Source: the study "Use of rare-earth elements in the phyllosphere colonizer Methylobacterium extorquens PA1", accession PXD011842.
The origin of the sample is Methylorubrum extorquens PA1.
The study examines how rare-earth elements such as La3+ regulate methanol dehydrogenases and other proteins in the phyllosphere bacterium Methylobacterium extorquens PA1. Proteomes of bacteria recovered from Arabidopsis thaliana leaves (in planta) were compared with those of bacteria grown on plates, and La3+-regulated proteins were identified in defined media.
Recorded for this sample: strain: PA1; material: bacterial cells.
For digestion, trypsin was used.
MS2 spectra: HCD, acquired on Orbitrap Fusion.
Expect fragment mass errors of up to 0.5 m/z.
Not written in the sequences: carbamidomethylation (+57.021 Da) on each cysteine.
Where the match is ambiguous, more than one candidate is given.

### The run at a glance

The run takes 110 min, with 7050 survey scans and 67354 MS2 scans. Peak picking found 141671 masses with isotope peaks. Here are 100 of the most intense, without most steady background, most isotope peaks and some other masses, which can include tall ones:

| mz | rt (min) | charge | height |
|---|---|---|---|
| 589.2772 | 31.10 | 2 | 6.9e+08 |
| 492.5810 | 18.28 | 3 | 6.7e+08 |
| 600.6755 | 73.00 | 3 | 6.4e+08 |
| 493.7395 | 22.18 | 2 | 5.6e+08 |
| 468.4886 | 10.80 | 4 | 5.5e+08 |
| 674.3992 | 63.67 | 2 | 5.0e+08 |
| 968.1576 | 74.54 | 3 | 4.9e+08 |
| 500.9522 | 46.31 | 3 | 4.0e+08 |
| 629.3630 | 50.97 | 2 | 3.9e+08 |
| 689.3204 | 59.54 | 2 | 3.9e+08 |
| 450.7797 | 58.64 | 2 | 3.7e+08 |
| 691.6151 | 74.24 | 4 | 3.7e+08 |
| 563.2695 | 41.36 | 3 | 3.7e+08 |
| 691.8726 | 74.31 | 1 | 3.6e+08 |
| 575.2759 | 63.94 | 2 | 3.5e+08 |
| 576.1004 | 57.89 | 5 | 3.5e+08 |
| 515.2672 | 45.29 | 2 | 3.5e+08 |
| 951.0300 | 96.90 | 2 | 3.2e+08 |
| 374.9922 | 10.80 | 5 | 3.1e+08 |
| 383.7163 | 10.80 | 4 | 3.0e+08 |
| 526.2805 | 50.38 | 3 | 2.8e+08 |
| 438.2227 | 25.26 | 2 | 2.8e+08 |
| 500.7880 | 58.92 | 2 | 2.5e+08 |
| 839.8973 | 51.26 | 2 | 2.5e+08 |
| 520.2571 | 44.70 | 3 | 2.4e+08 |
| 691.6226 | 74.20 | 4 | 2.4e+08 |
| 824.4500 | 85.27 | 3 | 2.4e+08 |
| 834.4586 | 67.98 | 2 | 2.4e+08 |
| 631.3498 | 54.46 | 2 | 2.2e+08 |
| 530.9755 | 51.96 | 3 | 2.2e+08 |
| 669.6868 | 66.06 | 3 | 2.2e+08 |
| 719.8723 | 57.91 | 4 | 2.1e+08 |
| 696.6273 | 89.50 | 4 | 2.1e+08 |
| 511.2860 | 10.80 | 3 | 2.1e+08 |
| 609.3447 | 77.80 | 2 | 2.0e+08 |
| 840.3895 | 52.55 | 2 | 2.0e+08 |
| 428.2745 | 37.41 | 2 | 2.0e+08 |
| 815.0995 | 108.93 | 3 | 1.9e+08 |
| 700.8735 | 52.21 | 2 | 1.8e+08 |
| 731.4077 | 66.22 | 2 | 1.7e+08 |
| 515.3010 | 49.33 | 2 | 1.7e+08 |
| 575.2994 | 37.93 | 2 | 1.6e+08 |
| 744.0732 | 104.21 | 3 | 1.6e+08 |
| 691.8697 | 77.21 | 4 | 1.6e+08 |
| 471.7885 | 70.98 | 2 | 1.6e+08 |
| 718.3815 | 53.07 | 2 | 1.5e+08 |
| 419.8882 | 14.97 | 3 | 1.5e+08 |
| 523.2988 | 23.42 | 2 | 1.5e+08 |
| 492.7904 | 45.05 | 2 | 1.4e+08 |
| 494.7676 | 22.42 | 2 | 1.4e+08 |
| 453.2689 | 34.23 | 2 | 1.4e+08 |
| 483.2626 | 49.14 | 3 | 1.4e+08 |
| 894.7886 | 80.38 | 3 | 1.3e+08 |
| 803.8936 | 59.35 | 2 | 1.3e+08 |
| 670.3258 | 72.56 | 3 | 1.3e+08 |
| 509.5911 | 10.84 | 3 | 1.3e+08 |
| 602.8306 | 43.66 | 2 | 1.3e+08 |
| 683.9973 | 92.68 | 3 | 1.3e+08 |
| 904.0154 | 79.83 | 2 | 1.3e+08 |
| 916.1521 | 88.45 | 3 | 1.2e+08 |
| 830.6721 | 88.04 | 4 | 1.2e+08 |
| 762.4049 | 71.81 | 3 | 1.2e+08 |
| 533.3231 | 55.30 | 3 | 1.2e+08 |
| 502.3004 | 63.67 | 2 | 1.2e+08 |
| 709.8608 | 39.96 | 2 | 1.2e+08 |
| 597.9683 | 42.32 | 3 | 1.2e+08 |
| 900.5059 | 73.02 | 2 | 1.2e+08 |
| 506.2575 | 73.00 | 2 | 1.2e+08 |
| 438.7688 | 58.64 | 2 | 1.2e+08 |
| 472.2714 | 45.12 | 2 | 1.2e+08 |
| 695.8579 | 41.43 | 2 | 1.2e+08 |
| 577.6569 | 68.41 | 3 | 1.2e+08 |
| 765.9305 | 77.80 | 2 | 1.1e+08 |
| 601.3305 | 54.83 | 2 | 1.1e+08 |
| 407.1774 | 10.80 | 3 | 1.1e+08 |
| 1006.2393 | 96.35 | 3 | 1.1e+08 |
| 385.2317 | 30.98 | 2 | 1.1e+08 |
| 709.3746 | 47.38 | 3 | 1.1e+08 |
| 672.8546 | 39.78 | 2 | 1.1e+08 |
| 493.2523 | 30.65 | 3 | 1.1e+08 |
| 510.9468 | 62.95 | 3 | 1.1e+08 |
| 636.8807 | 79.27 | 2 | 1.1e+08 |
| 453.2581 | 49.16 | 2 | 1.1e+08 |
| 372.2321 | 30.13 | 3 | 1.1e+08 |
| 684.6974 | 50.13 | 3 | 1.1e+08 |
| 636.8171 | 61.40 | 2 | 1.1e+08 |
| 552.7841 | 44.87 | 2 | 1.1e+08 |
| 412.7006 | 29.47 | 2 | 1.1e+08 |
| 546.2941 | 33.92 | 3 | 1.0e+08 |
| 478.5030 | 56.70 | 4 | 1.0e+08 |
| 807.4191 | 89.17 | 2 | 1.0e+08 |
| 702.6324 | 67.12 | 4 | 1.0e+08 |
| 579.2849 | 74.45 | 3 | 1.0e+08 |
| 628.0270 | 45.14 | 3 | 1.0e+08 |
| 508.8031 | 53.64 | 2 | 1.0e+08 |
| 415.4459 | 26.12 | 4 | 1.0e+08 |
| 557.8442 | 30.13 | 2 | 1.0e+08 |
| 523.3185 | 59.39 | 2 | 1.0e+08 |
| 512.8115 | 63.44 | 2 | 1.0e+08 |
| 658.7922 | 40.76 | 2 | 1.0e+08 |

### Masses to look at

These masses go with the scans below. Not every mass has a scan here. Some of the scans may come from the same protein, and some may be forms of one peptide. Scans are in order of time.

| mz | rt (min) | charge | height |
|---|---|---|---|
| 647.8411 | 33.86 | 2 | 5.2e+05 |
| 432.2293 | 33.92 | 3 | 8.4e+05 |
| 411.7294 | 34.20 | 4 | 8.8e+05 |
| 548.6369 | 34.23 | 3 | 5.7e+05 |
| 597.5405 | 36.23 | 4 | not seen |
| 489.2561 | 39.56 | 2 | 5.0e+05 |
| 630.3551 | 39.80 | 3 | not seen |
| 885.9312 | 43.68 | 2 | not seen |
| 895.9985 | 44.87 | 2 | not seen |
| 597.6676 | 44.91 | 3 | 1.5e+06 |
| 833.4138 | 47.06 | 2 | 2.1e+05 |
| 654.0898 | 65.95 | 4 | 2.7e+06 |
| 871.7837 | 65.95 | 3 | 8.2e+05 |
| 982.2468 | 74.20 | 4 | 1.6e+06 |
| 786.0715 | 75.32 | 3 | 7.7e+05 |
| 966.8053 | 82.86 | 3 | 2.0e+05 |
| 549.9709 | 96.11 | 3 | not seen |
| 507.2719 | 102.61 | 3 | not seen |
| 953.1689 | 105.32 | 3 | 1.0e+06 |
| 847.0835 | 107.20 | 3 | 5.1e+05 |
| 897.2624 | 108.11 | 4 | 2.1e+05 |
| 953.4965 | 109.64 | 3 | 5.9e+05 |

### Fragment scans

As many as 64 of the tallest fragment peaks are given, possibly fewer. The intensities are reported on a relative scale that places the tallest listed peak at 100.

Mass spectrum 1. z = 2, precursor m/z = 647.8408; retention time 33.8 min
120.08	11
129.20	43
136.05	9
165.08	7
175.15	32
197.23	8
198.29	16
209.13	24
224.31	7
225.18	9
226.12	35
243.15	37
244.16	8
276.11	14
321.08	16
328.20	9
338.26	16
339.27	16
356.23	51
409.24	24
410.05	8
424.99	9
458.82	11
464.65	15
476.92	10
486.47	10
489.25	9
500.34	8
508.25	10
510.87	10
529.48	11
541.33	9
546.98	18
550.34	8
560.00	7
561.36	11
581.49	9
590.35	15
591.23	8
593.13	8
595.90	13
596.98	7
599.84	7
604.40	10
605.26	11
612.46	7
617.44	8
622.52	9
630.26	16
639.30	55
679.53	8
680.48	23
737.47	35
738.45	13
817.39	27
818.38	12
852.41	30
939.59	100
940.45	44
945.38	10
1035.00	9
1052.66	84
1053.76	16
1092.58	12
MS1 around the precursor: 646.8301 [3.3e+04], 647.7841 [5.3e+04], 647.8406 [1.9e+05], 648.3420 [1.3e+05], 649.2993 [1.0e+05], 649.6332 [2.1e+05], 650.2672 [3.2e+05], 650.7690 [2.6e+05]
Rank 1: NKLSDFTTVNR
Match confidence: 99%
Next best: none
From: DNA gyrase subunit A (gyrA, A0A1P8QMZ6, Methylorubrum extorquens)
Annotation:
- 120.08: imm F
- 175.15: y1
- 225.18: b2-H2O
- 226.12: b2-NH3
- 243.15: b2
- 328.20: a3
- 338.26: b3-H2O
- 339.27: b3-NH3
- 356.23: b3
- 489.25: y4
- 541.33: b5-NH3
- 590.35: y5
- 639.30: prec-H2O++
- 737.47: y6
- 738.45: y6 isotope
- 852.41: y7
- 939.59: y8
- 940.45: y8 isotope
- 1052.66: y9
- 1053.76: y9 isotope
- 1092.58: a10

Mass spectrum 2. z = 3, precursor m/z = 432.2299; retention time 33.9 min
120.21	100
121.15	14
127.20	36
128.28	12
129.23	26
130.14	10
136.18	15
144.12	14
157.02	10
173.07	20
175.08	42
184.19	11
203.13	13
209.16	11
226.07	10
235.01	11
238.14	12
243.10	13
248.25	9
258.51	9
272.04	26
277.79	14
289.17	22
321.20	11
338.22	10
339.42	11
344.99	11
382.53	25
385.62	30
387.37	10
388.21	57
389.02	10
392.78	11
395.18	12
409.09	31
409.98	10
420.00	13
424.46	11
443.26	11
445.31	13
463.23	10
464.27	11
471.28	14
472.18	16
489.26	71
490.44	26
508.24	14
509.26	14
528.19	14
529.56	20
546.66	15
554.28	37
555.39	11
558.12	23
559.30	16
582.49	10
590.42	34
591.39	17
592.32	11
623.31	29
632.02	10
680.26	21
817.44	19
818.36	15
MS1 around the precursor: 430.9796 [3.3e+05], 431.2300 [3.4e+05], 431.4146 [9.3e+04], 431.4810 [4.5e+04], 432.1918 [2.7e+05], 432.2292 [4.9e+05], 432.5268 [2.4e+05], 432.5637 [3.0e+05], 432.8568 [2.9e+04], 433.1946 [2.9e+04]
The same neutral mass as scan 1, at another charge and at about the same time. Shared peaks include that scan's b2, y1, y4 and y5.
Rank 1: NKLSDFTTVNR
Match confidence: 99%
Next best: none
From: DNA gyrase subunit A (gyrA, A0A1P8QMZ6, Methylorubrum extorquens)
Annotation:
- 120.21: imm F
- 175.08: y1
- 226.07: b2-NH3
- 243.10: b2
- 289.17: y2
- 338.22: b3-H2O
- 388.21: y3
- 389.02: y3 isotope
- 443.26: b4
- 471.28: y4-H2O
- 489.26: y4
- 490.44: y4 isotope
- 590.42: y5
- 591.39: y5 isotope

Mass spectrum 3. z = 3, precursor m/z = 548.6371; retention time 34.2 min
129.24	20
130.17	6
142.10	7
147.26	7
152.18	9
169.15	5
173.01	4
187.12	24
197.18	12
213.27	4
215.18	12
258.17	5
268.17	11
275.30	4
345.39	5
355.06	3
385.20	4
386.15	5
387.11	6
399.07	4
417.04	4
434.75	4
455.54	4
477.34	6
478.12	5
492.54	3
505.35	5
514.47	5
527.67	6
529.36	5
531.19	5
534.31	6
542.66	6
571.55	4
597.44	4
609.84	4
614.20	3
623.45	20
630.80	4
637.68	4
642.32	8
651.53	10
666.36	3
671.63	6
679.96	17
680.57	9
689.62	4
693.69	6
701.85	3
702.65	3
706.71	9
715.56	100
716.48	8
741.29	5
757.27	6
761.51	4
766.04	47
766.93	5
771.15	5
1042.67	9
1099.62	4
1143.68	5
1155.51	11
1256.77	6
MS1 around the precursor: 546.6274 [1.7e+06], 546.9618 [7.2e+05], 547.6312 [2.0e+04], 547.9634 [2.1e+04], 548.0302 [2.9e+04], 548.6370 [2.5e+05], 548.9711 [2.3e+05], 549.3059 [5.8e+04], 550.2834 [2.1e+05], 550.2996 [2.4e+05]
Rank 1: LTALGRDEVGDELKK
Match confidence: 99%
Next best: none
From: DNA gyrase subunit A (gyrA, A0A1P8QMZ6, Methylorubrum extorquens)
Annotation:
- 129.24: y1-H2O or y2-H2O++
- 147.26: y1
- 187.12: a2
- 197.18: b2-H2O
- 215.18: b2
- 268.17: b3-H2O
- 275.30: y2
- 623.45: y11++
- 679.96: y12++
- 706.71: y13-H2O++ or y13-NH3++
- 715.56: y13++
- 766.04: y14++
- 1256.77: b12

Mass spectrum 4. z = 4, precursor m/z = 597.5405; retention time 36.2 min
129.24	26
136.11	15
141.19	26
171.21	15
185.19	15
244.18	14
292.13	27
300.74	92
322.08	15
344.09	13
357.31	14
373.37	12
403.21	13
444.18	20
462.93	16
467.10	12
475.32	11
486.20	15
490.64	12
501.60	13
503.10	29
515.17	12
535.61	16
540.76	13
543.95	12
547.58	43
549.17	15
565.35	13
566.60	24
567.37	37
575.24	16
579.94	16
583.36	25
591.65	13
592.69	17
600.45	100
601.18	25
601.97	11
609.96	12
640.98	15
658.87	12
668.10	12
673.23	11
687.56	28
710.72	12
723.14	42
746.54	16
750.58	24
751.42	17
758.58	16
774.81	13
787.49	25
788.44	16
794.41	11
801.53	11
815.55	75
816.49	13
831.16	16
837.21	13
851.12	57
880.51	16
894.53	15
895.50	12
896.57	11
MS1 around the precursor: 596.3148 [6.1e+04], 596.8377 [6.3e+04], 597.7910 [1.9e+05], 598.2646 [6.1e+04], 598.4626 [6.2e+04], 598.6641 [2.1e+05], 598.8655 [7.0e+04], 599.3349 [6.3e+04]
Rank 1: AIHYGDAEGRPIYGEASPQEAR
Match confidence: 90%
Next best: none
From: Uncharacterized protein (BK022_11555, A0A1S1P7G1, Methylorubrum extorquens)
Annotation:
- 136.11: imm Y
- 185.19: b2
- 300.74: y5++
- 357.31: y3-H2O
- 600.45: y5
- 640.98: b12++
- 687.56: y6
- 758.58: y7
- 815.55: b15++
- 851.12: b16++
- 894.53: b17++

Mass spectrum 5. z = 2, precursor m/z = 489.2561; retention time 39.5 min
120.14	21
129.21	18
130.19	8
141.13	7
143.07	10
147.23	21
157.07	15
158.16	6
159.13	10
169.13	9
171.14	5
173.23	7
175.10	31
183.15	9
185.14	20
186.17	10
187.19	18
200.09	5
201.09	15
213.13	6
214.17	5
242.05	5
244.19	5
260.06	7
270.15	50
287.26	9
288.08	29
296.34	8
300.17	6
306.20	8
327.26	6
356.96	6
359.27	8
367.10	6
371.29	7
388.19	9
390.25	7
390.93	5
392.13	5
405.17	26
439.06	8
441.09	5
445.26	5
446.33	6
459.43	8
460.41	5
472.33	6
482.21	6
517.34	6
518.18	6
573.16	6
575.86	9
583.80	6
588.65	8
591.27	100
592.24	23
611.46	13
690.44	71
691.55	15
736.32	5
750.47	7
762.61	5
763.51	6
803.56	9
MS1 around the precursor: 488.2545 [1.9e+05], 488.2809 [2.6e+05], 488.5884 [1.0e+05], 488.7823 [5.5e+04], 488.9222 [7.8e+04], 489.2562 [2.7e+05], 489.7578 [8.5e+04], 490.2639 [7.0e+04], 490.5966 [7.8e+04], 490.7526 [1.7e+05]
Rank 1: SSIVWTER
Match confidence: 99%
Next best: none
From: FAD-dependent monooxygenase (KEC54_11900, A0AAX3WNW0, Methylorubrum extorquens)
Annotation:
- 147.23: a2
- 157.07: b2-H2O or y1-H2O
- 159.13: imm W
- 175.10: y1 or b2
- 260.06: a3
- 270.15: b3-H2O
- 287.26: y4-H2O++ or y2-NH3
- 288.08: b3
- 359.27: a4
- 388.19: y3-NH3
- 405.17: y3
- 591.27: y4
- 592.24: y4 isotope
- 690.44: y5
- 691.55: y5 isotope
- 803.56: y6 or b7

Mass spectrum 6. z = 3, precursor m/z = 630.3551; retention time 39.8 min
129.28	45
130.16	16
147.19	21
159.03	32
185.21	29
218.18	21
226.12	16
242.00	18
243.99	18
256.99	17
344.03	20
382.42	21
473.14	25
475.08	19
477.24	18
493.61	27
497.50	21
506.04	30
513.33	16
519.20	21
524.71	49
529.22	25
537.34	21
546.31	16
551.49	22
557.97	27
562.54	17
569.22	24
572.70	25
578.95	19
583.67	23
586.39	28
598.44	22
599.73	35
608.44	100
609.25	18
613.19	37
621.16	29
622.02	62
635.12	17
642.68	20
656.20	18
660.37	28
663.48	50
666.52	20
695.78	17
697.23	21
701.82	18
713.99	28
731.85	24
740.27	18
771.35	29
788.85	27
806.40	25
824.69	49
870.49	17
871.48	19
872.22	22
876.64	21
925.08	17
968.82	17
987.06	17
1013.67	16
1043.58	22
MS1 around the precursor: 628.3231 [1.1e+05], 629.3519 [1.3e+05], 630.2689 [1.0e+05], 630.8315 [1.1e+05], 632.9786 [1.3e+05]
Rank 1: IALEHGPSAHPLHLGLAR
Match confidence: 90%
Next best: none
From: FAD-dependent monooxygenase (KEC54_11900, A0AAX3WNW0, Methylorubrum extorquens)
Annotation:
- 185.21: b2
- 529.22: y5
- 586.39: y11++
- 621.16: b6
- 635.12: y12++
- 663.48: y13++
- 731.85: y14++

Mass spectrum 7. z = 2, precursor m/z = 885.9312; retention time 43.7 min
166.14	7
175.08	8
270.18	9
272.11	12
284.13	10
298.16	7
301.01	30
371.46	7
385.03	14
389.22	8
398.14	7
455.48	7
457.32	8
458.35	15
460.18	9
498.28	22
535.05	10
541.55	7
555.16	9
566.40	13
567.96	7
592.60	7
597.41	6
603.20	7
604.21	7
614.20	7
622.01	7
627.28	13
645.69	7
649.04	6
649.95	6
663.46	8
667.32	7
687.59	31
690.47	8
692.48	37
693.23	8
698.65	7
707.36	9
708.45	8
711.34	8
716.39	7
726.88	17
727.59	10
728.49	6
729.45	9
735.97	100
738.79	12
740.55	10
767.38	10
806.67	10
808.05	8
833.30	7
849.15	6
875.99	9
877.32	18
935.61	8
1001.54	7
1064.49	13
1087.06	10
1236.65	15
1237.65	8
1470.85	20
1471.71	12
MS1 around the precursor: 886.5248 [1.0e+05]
Rank 1: YHPHGDQSIYDALVR
Match confidence: 99%
Next best: none
From: DNA gyrase subunit A (gyrA, A0A1P8QMZ6, Methylorubrum extorquens)
Annotation:
- 175.08: y1
- 301.01: b2
- 398.14: b3
- 458.35: y4
- 535.05: b4
- 555.16: y5-H2O
- 687.59: y12++
- 692.48: b12++
- 707.36: b6
- 726.88: y13-H2O++
- 735.97: y13++
- 1064.49: y9
- 1236.65: y11
- 1237.65: y11 isotope
- 1470.85: y13
- 1471.71: y13 isotope

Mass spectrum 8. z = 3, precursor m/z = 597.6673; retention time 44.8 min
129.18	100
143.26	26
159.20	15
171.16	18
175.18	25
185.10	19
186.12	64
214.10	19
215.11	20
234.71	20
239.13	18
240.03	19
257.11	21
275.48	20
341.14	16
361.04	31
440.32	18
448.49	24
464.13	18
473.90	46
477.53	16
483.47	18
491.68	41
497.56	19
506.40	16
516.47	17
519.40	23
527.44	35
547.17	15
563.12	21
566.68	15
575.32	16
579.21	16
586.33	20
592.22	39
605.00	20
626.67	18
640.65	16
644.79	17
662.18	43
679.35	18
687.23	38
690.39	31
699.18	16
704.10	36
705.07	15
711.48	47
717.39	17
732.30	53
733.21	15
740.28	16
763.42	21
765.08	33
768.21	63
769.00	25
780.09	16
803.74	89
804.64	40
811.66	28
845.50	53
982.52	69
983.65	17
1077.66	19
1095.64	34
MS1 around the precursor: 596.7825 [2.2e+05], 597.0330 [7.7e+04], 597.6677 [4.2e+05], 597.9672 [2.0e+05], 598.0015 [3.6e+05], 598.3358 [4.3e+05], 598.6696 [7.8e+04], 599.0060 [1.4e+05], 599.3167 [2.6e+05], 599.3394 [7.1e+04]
Rank 1: GKALVNILHLQNEGER
Match confidence: 99%
Next best: none
From: DNA gyrase subunit A (gyrA, A0A1P8QMZ6, Methylorubrum extorquens)
Annotation:
- 129.18: b3++
- 175.18: y1
- 186.12: b2
- 257.11: b3
- 361.04: y3
- 473.90: b9++
- 491.68: y8++
- 586.33: y5-H2O
- 605.00: y10++
- 662.18: y11++
- 711.48: y12++
- 732.30: y6
- 733.21: y6 isotope
- 768.21: y13++
- 803.74: y14++
- 845.50: y7
- 982.52: y8
- 983.65: y8 isotope
- 1095.64: y9

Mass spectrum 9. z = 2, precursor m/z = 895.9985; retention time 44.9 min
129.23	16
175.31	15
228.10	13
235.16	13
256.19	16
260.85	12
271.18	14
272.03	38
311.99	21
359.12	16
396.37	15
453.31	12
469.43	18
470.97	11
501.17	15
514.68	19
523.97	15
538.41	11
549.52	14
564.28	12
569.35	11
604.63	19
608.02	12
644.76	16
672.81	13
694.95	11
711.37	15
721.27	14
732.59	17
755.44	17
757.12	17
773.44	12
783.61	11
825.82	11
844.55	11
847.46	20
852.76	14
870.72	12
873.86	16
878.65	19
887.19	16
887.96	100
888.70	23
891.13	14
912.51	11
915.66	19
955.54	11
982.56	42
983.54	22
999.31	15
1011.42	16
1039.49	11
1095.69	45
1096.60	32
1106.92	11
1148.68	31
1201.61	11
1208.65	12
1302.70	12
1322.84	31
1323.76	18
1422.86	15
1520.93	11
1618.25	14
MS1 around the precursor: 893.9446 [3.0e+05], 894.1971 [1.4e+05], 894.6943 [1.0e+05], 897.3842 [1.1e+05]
The same neutral mass as scan 8, at another charge and at about the same time. Shared peaks include scan 8's y1, y6, y8 and y9.
Rank 1: GKALVNILHLQNEGER
Match confidence: 95%
Next best: none
From: DNA gyrase subunit A (gyrA, A0A1P8QMZ6, Methylorubrum extorquens)
Annotation:
- 175.31: y1
- 469.43: b5
- 732.59: y6
- 887.19: prec-H2O++
- 887.96: prec-NH3++
- 982.56: y8
- 983.54: y8 isotope
- 1095.69: y9
- 1096.60: y9 isotope
- 1208.65: y10
- 1322.84: y11
- 1323.76: y11 isotope

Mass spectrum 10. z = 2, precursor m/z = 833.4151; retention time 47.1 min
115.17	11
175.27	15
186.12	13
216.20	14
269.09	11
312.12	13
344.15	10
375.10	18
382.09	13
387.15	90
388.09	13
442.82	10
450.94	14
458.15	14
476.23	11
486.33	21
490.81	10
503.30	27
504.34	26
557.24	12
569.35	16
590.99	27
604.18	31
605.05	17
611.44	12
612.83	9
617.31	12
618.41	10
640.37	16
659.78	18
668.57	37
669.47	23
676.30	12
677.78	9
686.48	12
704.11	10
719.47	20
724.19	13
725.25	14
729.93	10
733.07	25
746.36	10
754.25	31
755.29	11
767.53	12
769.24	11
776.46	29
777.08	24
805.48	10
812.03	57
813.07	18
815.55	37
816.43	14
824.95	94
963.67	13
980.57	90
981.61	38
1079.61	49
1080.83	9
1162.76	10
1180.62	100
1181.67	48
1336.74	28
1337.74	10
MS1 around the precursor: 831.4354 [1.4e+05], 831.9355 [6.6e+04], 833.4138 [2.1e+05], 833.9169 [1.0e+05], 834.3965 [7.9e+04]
Rank 1: [Carbamyl]-ASQGVTVFNTDKAER
Match confidence: 85%
Next best: another sequence or form, probability 15%
From: DNA gyrase subunit A (gyrA, A0A1P8QMZ6, Methylorubrum extorquens)
Annotation:
- 115.17: b1
- 175.27: y1
- 312.12: b3-H2O
- 375.10: y3
- 387.15: b4
- 388.09: b4 isotope
- 486.33: b5
- 490.81: y8++
- 503.30: y4
- 569.35: b6-H2O
- 590.99: y10++
- 618.41: y5
- 640.37: y11++
- 686.48: b7
- 719.47: y6
- 733.07: y13++
- 746.36: b14++
- 776.46: y14++
- 805.48: a8
- 980.57: y8
- 981.61: y8 isotope
- 1079.61: y9
- 1180.62: y10
- 1181.67: y10 isotope
- 1336.74: y12
- 1337.74: y12 isotope

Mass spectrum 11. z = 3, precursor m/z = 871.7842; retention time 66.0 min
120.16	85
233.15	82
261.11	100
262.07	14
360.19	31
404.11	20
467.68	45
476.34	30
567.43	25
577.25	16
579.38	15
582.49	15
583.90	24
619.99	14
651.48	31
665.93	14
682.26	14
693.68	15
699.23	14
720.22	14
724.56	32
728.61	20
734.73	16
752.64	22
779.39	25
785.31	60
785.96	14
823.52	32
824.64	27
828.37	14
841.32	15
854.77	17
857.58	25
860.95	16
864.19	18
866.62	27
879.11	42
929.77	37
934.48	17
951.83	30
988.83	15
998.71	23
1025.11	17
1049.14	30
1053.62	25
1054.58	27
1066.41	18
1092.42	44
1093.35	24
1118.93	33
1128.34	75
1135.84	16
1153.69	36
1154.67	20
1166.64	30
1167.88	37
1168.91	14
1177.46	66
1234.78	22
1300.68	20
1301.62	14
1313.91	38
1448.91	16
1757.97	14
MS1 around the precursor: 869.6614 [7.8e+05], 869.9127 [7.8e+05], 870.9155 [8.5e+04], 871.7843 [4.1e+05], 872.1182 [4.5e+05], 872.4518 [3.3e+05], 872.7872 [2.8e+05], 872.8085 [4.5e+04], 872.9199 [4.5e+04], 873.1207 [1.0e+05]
Rank 1: LFVASTHTPVLFFSDQGQAYKEK
Match confidence: 99%
Next best: none
From: DNA gyrase subunit A (gyrA, A0A1P8QMZ6, Methylorubrum extorquens)
Annotation:
- 120.16: imm F
- 233.15: a2
- 261.11: b2
- 360.19: b3
- 404.11: y3
- 476.34: y8++
- 567.43: y4
- 583.90: b11++
- 665.93: y17+++
- 724.56: y12++
- 728.61: y19+++ or a7
- 785.31: y21+++
- 823.52: y7
- 857.58: b8
- 879.11: y15++
- 929.77: y16++
- 934.48: y8-NH3
- 951.83: y8
- 988.83: b18++
- 1053.62: b10
- 1066.41: y9
- 1092.42: y19++
- 1153.69: y10
- 1154.67: y10 isotope
- 1166.64: b11
- 1177.46: y21++
- 1300.68: y11
- 1301.62: y11 isotope
- 1313.91: b12

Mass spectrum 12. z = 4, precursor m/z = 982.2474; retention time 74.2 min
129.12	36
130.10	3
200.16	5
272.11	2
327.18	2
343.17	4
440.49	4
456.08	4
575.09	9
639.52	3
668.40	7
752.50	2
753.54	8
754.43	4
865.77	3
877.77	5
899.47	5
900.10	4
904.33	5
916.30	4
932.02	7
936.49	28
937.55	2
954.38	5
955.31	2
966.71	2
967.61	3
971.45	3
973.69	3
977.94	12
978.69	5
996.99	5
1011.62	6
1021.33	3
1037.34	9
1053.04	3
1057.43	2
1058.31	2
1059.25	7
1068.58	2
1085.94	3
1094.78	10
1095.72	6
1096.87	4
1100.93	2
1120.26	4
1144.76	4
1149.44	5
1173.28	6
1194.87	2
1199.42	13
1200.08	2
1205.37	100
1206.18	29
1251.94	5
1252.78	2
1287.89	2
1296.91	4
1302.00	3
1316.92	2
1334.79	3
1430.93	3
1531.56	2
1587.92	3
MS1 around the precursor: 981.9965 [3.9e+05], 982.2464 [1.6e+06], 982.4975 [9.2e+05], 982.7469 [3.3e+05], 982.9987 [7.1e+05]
Rank 1: LAKPASALLSDIDKNTVDFQANYDGEHEEPTVLPAR isolated at M+1
Match confidence: 75%
Next best: another sequence or form, probability 25%
From: DNA gyrase subunit A (gyrA, A0A1P8QMZ6, Methylorubrum extorquens), if the peptide is right
Annotation:
- 343.17: y3
- 575.09: y10++
- 752.50: b8
- 753.54: y7
- 754.43: y7 isotope
- 899.47: y16++
- 977.94: prec-H2O++++
- 1011.62: y9
- 1037.34: y18++
- 1094.78: y19++
- 1205.37: y33+++
- 1334.79: y12

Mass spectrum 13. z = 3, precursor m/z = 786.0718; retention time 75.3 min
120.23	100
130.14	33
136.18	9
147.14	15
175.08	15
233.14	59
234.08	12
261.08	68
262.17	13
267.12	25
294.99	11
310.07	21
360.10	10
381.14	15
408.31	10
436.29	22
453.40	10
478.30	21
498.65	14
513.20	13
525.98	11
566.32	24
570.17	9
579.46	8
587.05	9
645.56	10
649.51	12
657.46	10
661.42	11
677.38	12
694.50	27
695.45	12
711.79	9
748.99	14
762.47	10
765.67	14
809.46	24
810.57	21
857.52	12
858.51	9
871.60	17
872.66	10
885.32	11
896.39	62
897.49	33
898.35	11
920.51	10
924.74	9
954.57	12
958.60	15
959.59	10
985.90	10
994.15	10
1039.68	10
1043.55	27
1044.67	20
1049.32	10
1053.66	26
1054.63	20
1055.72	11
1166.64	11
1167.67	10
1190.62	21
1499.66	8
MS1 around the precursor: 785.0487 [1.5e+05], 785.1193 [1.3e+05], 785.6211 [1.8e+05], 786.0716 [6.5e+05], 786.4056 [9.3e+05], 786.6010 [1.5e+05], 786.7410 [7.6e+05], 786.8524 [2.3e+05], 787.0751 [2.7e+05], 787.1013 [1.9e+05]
Against scan 11, the neutral mass is about 257.14 Da lighter. Recurring here: that scan's b2, b3, b8, b10 and b11. Moved by the same mass: that scan's y3 to 147.14 (y1 here), y4 to 310.07 (y2 here), y7 to 566.32 (y5 here), y8 to 694.50 (y6 here), y9 to 809.46 (y7 here).
Rank 1: LFVASTHTPVLFFSDQGQAYK
Match confidence: 99%
Next best: none
From: DNA gyrase subunit A (gyrA, A0A1P8QMZ6, Methylorubrum extorquens)
Annotation:
- 120.23: imm F
- 130.14: y1-NH3
- 136.18: imm Y
- 147.14: y1
- 233.14: a2
- 261.08: b2
- 310.07: y2
- 360.10: b3
- 381.14: y3
- 566.32: y5
- 657.46: b12++
- 677.38: y6-NH3
- 694.50: y6
- 695.45: y6 isotope
- 765.67: b14-H2O++
- 809.46: y7
- 857.52: b8
- 858.51: b8 isotope
- 896.39: y8
- 897.49: y8 isotope
- 924.74: b17++
- 954.57: b9
- 1039.68: y19-H2O++
- 1043.55: y9
- 1044.67: y9 isotope
- 1053.66: b10
- 1054.63: b10 isotope
- 1166.64: b11
- 1167.67: b11 isotope
- 1190.62: y10
- 1499.66: y13

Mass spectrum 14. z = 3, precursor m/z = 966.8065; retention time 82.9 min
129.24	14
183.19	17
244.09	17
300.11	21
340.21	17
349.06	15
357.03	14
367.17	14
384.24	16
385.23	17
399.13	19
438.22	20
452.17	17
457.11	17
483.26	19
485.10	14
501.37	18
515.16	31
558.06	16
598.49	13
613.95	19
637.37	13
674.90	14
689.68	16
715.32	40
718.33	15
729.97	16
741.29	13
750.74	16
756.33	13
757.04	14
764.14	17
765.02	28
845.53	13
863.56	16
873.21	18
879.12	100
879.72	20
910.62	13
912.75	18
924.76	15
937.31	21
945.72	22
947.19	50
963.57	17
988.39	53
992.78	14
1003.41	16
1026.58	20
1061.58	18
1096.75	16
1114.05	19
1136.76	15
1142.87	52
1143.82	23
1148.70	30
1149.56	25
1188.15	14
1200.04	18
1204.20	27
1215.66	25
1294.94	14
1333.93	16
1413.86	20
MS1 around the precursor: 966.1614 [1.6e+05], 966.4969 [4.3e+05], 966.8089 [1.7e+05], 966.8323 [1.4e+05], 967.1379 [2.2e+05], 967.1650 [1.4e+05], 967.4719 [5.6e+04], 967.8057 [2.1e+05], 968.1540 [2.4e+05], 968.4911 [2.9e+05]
Rank 1: none found

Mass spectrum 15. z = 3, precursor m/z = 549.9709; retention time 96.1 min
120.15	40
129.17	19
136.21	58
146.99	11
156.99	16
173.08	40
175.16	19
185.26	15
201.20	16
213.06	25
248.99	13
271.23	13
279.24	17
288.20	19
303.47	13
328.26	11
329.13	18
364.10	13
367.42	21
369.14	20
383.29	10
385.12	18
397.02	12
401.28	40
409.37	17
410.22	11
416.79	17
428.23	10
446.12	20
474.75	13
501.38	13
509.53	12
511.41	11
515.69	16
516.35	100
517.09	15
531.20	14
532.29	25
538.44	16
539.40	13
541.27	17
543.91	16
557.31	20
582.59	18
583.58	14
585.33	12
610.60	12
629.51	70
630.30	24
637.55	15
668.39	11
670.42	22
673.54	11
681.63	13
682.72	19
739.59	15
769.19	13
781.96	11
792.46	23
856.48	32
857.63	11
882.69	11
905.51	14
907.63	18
Rank 1: KLADEIADYLDILR
Match confidence: 99%
Next best: none
From: DNA gyrase subunit A (gyrA, A0A1P8QMZ6, Methylorubrum extorquens)
Annotation:
- 136.21: imm Y
- 175.16: y1
- 201.20: y3++
- 271.23: y2-NH3
- 279.24: b5++
- 288.20: y2
- 383.29: y3-H2O
- 401.28: y3
- 428.23: b4
- 516.35: y4
- 557.31: b5
- 629.51: y5
- 668.39: y11++
- 670.42: b6
- 792.46: y6
- 856.48: b8
- 857.63: b8 isotope

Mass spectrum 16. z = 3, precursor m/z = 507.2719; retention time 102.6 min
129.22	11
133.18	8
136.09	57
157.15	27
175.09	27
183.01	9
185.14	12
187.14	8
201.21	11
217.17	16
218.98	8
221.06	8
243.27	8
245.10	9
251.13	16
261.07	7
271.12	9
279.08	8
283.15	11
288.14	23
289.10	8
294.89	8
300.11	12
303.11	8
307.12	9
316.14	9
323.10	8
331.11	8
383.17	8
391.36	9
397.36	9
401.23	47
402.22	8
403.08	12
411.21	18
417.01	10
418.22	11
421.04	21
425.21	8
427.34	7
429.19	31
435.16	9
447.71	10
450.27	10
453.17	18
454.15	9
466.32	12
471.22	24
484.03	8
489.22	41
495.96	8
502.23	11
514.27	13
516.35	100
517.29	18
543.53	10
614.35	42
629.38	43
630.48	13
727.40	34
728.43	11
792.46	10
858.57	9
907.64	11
Relative to scan 15, this peptide measures about 128.10 Da lighter. Shared peaks include scan 15's y1, y2, y3, y3++, y4, y5 and y6. Moved by the same mass: that scan's b4 to 300.11 (b3 here), b5 to 429.19 (b4 here).
Rank 1: LADEIADYLDILR
Match confidence: 99%
Next best: none
From: DNA gyrase subunit A (gyrA, A0A1P8QMZ6, Methylorubrum extorquens)
Annotation:
- 136.09: imm Y
- 157.15: a2
- 175.09: y1
- 185.14: b2
- 201.21: y3++
- 271.12: y2-NH3
- 288.14: y2
- 300.11: b3
- 307.12: b6++
- 401.23: y3
- 402.22: y3 isotope
- 411.21: b4-H2O
- 429.19: b4
- 514.27: a5
- 516.35: y4
- 517.29: y4 isotope
- 629.38: y5
- 630.48: y5 isotope
- 792.46: y6

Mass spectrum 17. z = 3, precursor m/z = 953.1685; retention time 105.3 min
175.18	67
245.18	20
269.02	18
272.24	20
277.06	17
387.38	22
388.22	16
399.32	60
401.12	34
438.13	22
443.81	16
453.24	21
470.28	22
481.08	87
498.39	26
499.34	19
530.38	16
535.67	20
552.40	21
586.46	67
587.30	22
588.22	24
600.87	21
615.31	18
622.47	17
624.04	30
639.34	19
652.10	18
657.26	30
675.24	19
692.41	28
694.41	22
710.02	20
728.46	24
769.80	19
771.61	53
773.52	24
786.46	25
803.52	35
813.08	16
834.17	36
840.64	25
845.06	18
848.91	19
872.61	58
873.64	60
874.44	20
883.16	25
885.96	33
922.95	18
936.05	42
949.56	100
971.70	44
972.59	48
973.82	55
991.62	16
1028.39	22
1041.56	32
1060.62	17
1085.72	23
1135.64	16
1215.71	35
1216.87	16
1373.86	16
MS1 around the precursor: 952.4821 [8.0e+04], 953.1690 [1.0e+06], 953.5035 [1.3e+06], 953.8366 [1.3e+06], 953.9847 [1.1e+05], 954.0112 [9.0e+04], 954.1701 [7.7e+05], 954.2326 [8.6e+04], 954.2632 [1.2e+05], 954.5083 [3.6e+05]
Rank 1: NGNLVASFPVEASDQIMLVTNAGQLIR
Match confidence: 99%
Next best: none
From: DNA gyrase subunit A (gyrA, A0A1P8QMZ6, Methylorubrum extorquens)
Annotation:
- 175.18: y1
- 399.32: b4
- 498.39: b5
- 552.40: b6-NH3
- 586.46: y5
- 587.30: y5 isotope
- 692.41: b14-H2O++
- 771.61: y7
- 786.46: b8-NH3 or y14++
- 803.52: b8
- 813.08: b16-H2O++
- 872.61: y8
- 971.70: y9
- 1028.39: y19++
- 1215.71: y11
- 1216.87: y11 isotope

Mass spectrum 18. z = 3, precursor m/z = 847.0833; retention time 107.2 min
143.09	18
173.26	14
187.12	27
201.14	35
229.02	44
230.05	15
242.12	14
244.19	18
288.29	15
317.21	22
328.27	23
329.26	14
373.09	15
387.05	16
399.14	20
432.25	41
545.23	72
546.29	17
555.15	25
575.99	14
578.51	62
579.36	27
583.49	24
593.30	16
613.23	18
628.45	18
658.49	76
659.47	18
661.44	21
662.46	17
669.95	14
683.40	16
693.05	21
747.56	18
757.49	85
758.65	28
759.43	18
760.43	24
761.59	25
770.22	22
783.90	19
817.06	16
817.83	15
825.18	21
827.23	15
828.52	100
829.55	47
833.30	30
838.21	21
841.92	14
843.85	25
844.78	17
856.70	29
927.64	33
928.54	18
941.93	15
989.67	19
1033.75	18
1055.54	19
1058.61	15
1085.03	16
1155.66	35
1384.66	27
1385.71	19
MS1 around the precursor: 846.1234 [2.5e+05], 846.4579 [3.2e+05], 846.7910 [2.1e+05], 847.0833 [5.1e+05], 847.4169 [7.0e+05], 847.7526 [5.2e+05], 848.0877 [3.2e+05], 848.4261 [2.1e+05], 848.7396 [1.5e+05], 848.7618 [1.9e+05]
Rank 1: DAGEPFAHMVEAEPMVAVLLDAAR
Match confidence: 99%
Next best: none
From: FAD-dependent monooxygenase (KEC54_11900, A0AAX3WNW0, Methylorubrum extorquens)
Annotation:
- 187.12: b2
- 244.19: b3
- 317.21: y3
- 373.09: b4
- 432.25: y4
- 545.23: y5
- 546.29: y5 isotope
- 578.51: y11++
- 628.45: b12++
- 658.49: y6
- 659.47: y6 isotope
- 693.05: b13++
- 757.49: y7
- 758.65: y7 isotope
- 828.52: y8
- 829.55: y8 isotope
- 856.70: b16++
- 927.64: y9
- 928.54: y9 isotope
- 1055.54: b10
- 1058.61: y10
- 1155.66: y11
- 1384.66: b13
- 1385.71: b13 isotope

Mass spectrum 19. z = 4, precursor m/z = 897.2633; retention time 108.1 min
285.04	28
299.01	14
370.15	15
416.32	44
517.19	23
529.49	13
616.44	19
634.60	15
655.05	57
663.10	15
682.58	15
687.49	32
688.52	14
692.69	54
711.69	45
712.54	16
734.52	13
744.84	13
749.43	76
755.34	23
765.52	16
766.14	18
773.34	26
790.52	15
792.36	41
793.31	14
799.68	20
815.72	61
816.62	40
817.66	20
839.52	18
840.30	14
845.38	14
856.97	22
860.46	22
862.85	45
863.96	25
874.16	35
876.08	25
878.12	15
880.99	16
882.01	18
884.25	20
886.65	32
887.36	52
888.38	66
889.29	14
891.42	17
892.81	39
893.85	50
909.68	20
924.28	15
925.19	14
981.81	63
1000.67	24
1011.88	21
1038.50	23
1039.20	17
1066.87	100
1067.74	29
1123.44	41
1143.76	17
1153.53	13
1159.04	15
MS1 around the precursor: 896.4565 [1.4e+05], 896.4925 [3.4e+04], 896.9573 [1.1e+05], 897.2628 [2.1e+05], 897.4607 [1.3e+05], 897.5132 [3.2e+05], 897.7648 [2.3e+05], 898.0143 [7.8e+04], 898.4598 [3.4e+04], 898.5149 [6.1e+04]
Rank 1: LALLGDAAHVIHPLAGQGLNLGLAGAAALAEAVTGALR
Match confidence: 99%
Next best: none
From: FAD-dependent monooxygenase (KEC54_11900, A0AAX3WNW0, Methylorubrum extorquens)
Annotation:
- 416.32: y4
- 517.19: y5
- 616.44: y6
- 655.05: b13++ or b20+++
- 687.49: y7
- 688.52: y7 isotope
- 692.69: b21+++
- 711.69: b14++ or b22+++
- 749.43: b23+++
- 815.72: b26+++
- 839.52: b17++ or b27+++
- 876.08: y28+++
- 887.36: y9
- 892.81: prec-H2O++++
- 981.81: b20++
- 1000.67: y10
- 1038.50: b21++
- 1066.87: b22++
- 1123.44: b23++
- 1159.04: b24++

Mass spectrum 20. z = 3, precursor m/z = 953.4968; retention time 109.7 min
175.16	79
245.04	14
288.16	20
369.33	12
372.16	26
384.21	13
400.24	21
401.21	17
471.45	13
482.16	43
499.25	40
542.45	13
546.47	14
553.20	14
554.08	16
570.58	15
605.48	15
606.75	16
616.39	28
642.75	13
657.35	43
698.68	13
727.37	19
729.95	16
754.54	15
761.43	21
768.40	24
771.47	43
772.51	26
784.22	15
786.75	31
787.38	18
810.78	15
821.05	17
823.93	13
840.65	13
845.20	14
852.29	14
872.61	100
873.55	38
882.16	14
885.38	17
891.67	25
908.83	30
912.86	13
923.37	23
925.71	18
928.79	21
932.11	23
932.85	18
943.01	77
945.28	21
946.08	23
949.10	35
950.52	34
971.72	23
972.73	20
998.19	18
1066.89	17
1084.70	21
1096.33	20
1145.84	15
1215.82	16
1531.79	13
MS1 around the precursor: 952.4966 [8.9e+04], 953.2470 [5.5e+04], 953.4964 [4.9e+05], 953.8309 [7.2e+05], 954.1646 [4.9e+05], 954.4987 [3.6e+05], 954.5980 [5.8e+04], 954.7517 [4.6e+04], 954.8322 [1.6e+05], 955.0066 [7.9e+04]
Relative to scan 17, the neutral mass is about 0.98 Da heavier. Shared peaks include that scan's y1, y7, y8, y9 and y11.
Rank 1: N[Deamidated]GNLVASFPVEASDQIMLVTNAGQLIR
Match confidence: 55%
Next best: NGN[Deamidated]LVASFPVEASDQIMLVTNAGQLIR, probability 40%
The doubt is over which residue is modified.
From: DNA gyrase subunit A (gyrA, A0A1P8QMZ6, Methylorubrum extorquens)
Annotation under the best match:
- 175.16: y1
- 288.16: y2
- 400.24: b4
- 499.25: b5
- 657.35: b7 or y6
- 754.54: y7-NH3
- 771.47: y7
- 772.51: y7 isotope
- 786.75: y14++
- 787.38: b8-NH3
- 821.05: y15-H2O++
- 872.61: y8
- 873.55: y8 isotope
- 971.72: y9
- 1084.70: y10
- 1215.82: y11

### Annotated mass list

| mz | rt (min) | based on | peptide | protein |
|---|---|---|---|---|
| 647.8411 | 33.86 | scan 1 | NKLSDFTTVNR | gyrA |
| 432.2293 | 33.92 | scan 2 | NKLSDFTTVNR | gyrA |
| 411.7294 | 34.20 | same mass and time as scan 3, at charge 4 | LTALGRDEVGDELKK | gyrA |
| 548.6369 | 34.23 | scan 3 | LTALGRDEVGDELKK | gyrA |
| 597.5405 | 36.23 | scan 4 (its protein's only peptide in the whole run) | AIHYGDAEGRPIYGEASPQEAR | Uncharacterized protein (A0A1S1P7G1) (rests on one peptide) |
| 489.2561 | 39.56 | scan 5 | SSIVWTER | FAD-dependent monooxygenase (A0AAX3WNW0) |
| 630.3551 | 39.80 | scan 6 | IALEHGPSAHPLHLGLAR | FAD-dependent monooxygenase (A0AAX3WNW0) |
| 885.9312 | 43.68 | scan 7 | YHPHGDQSIYDALVR | gyrA |
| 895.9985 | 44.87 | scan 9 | GKALVNILHLQNEGER | gyrA |
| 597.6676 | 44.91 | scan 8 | GKALVNILHLQNEGER | gyrA |
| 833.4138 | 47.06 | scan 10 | [Carbamyl]-ASQGVTVFNTDKAER | gyrA |
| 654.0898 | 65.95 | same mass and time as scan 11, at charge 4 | LFVASTHTPVLFFSDQGQAYKEK | gyrA |
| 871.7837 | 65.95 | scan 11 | LFVASTHTPVLFFSDQGQAYKEK | gyrA |
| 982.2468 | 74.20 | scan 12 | LAKPASALLSDIDKNTVDFQANYDGEHEEPTVLPAR isolated at M+1 (uncertain) | gyrA, if the peptide is right |
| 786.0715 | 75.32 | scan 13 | LFVASTHTPVLFFSDQGQAYK | gyrA |
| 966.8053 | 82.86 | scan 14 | not assigned | - |
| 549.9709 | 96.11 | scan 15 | KLADEIADYLDILR | gyrA |
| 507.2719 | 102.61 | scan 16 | LADEIADYLDILR | gyrA |
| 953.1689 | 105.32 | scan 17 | NGNLVASFPVEASDQIMLVTNAGQLIR | gyrA |
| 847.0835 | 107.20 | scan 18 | DAGEPFAHMVEAEPMVAVLLDAAR | FAD-dependent monooxygenase (A0AAX3WNW0) |
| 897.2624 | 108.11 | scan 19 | LALLGDAAHVIHPLAGQGLNLGLAGAAALAEAVTGALR | FAD-dependent monooxygenase (A0AAX3WNW0) |
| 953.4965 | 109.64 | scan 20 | N[Deamidated]GNLVASFPVEASDQIMLVTNAGQLIR (site uncertain) | gyrA |

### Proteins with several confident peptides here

- Scans 1, 2, 3, 7, 8, 9, 10, 11, 13, 15, 16, 17 and 20: 10 peptides of DNA gyrase subunit A (gyrA, A0A1P8QMZ6, Methylorubrum extorquens). These scans cover residues 88-102, 468-495, 583-605, 618-633, 664-674, 839-865 and 877-891 of its 911 residues. Scan 12 may belong here too.
- Scans 5, 6, 18 and 19: 4 peptides of FAD-dependent monooxygenase (KEC54_11900, A0AAX3WNW0, Methylorubrum extorquens). These scans cover residues 118-141, 244-251, 281-298 and 305-342 of its 426 residues.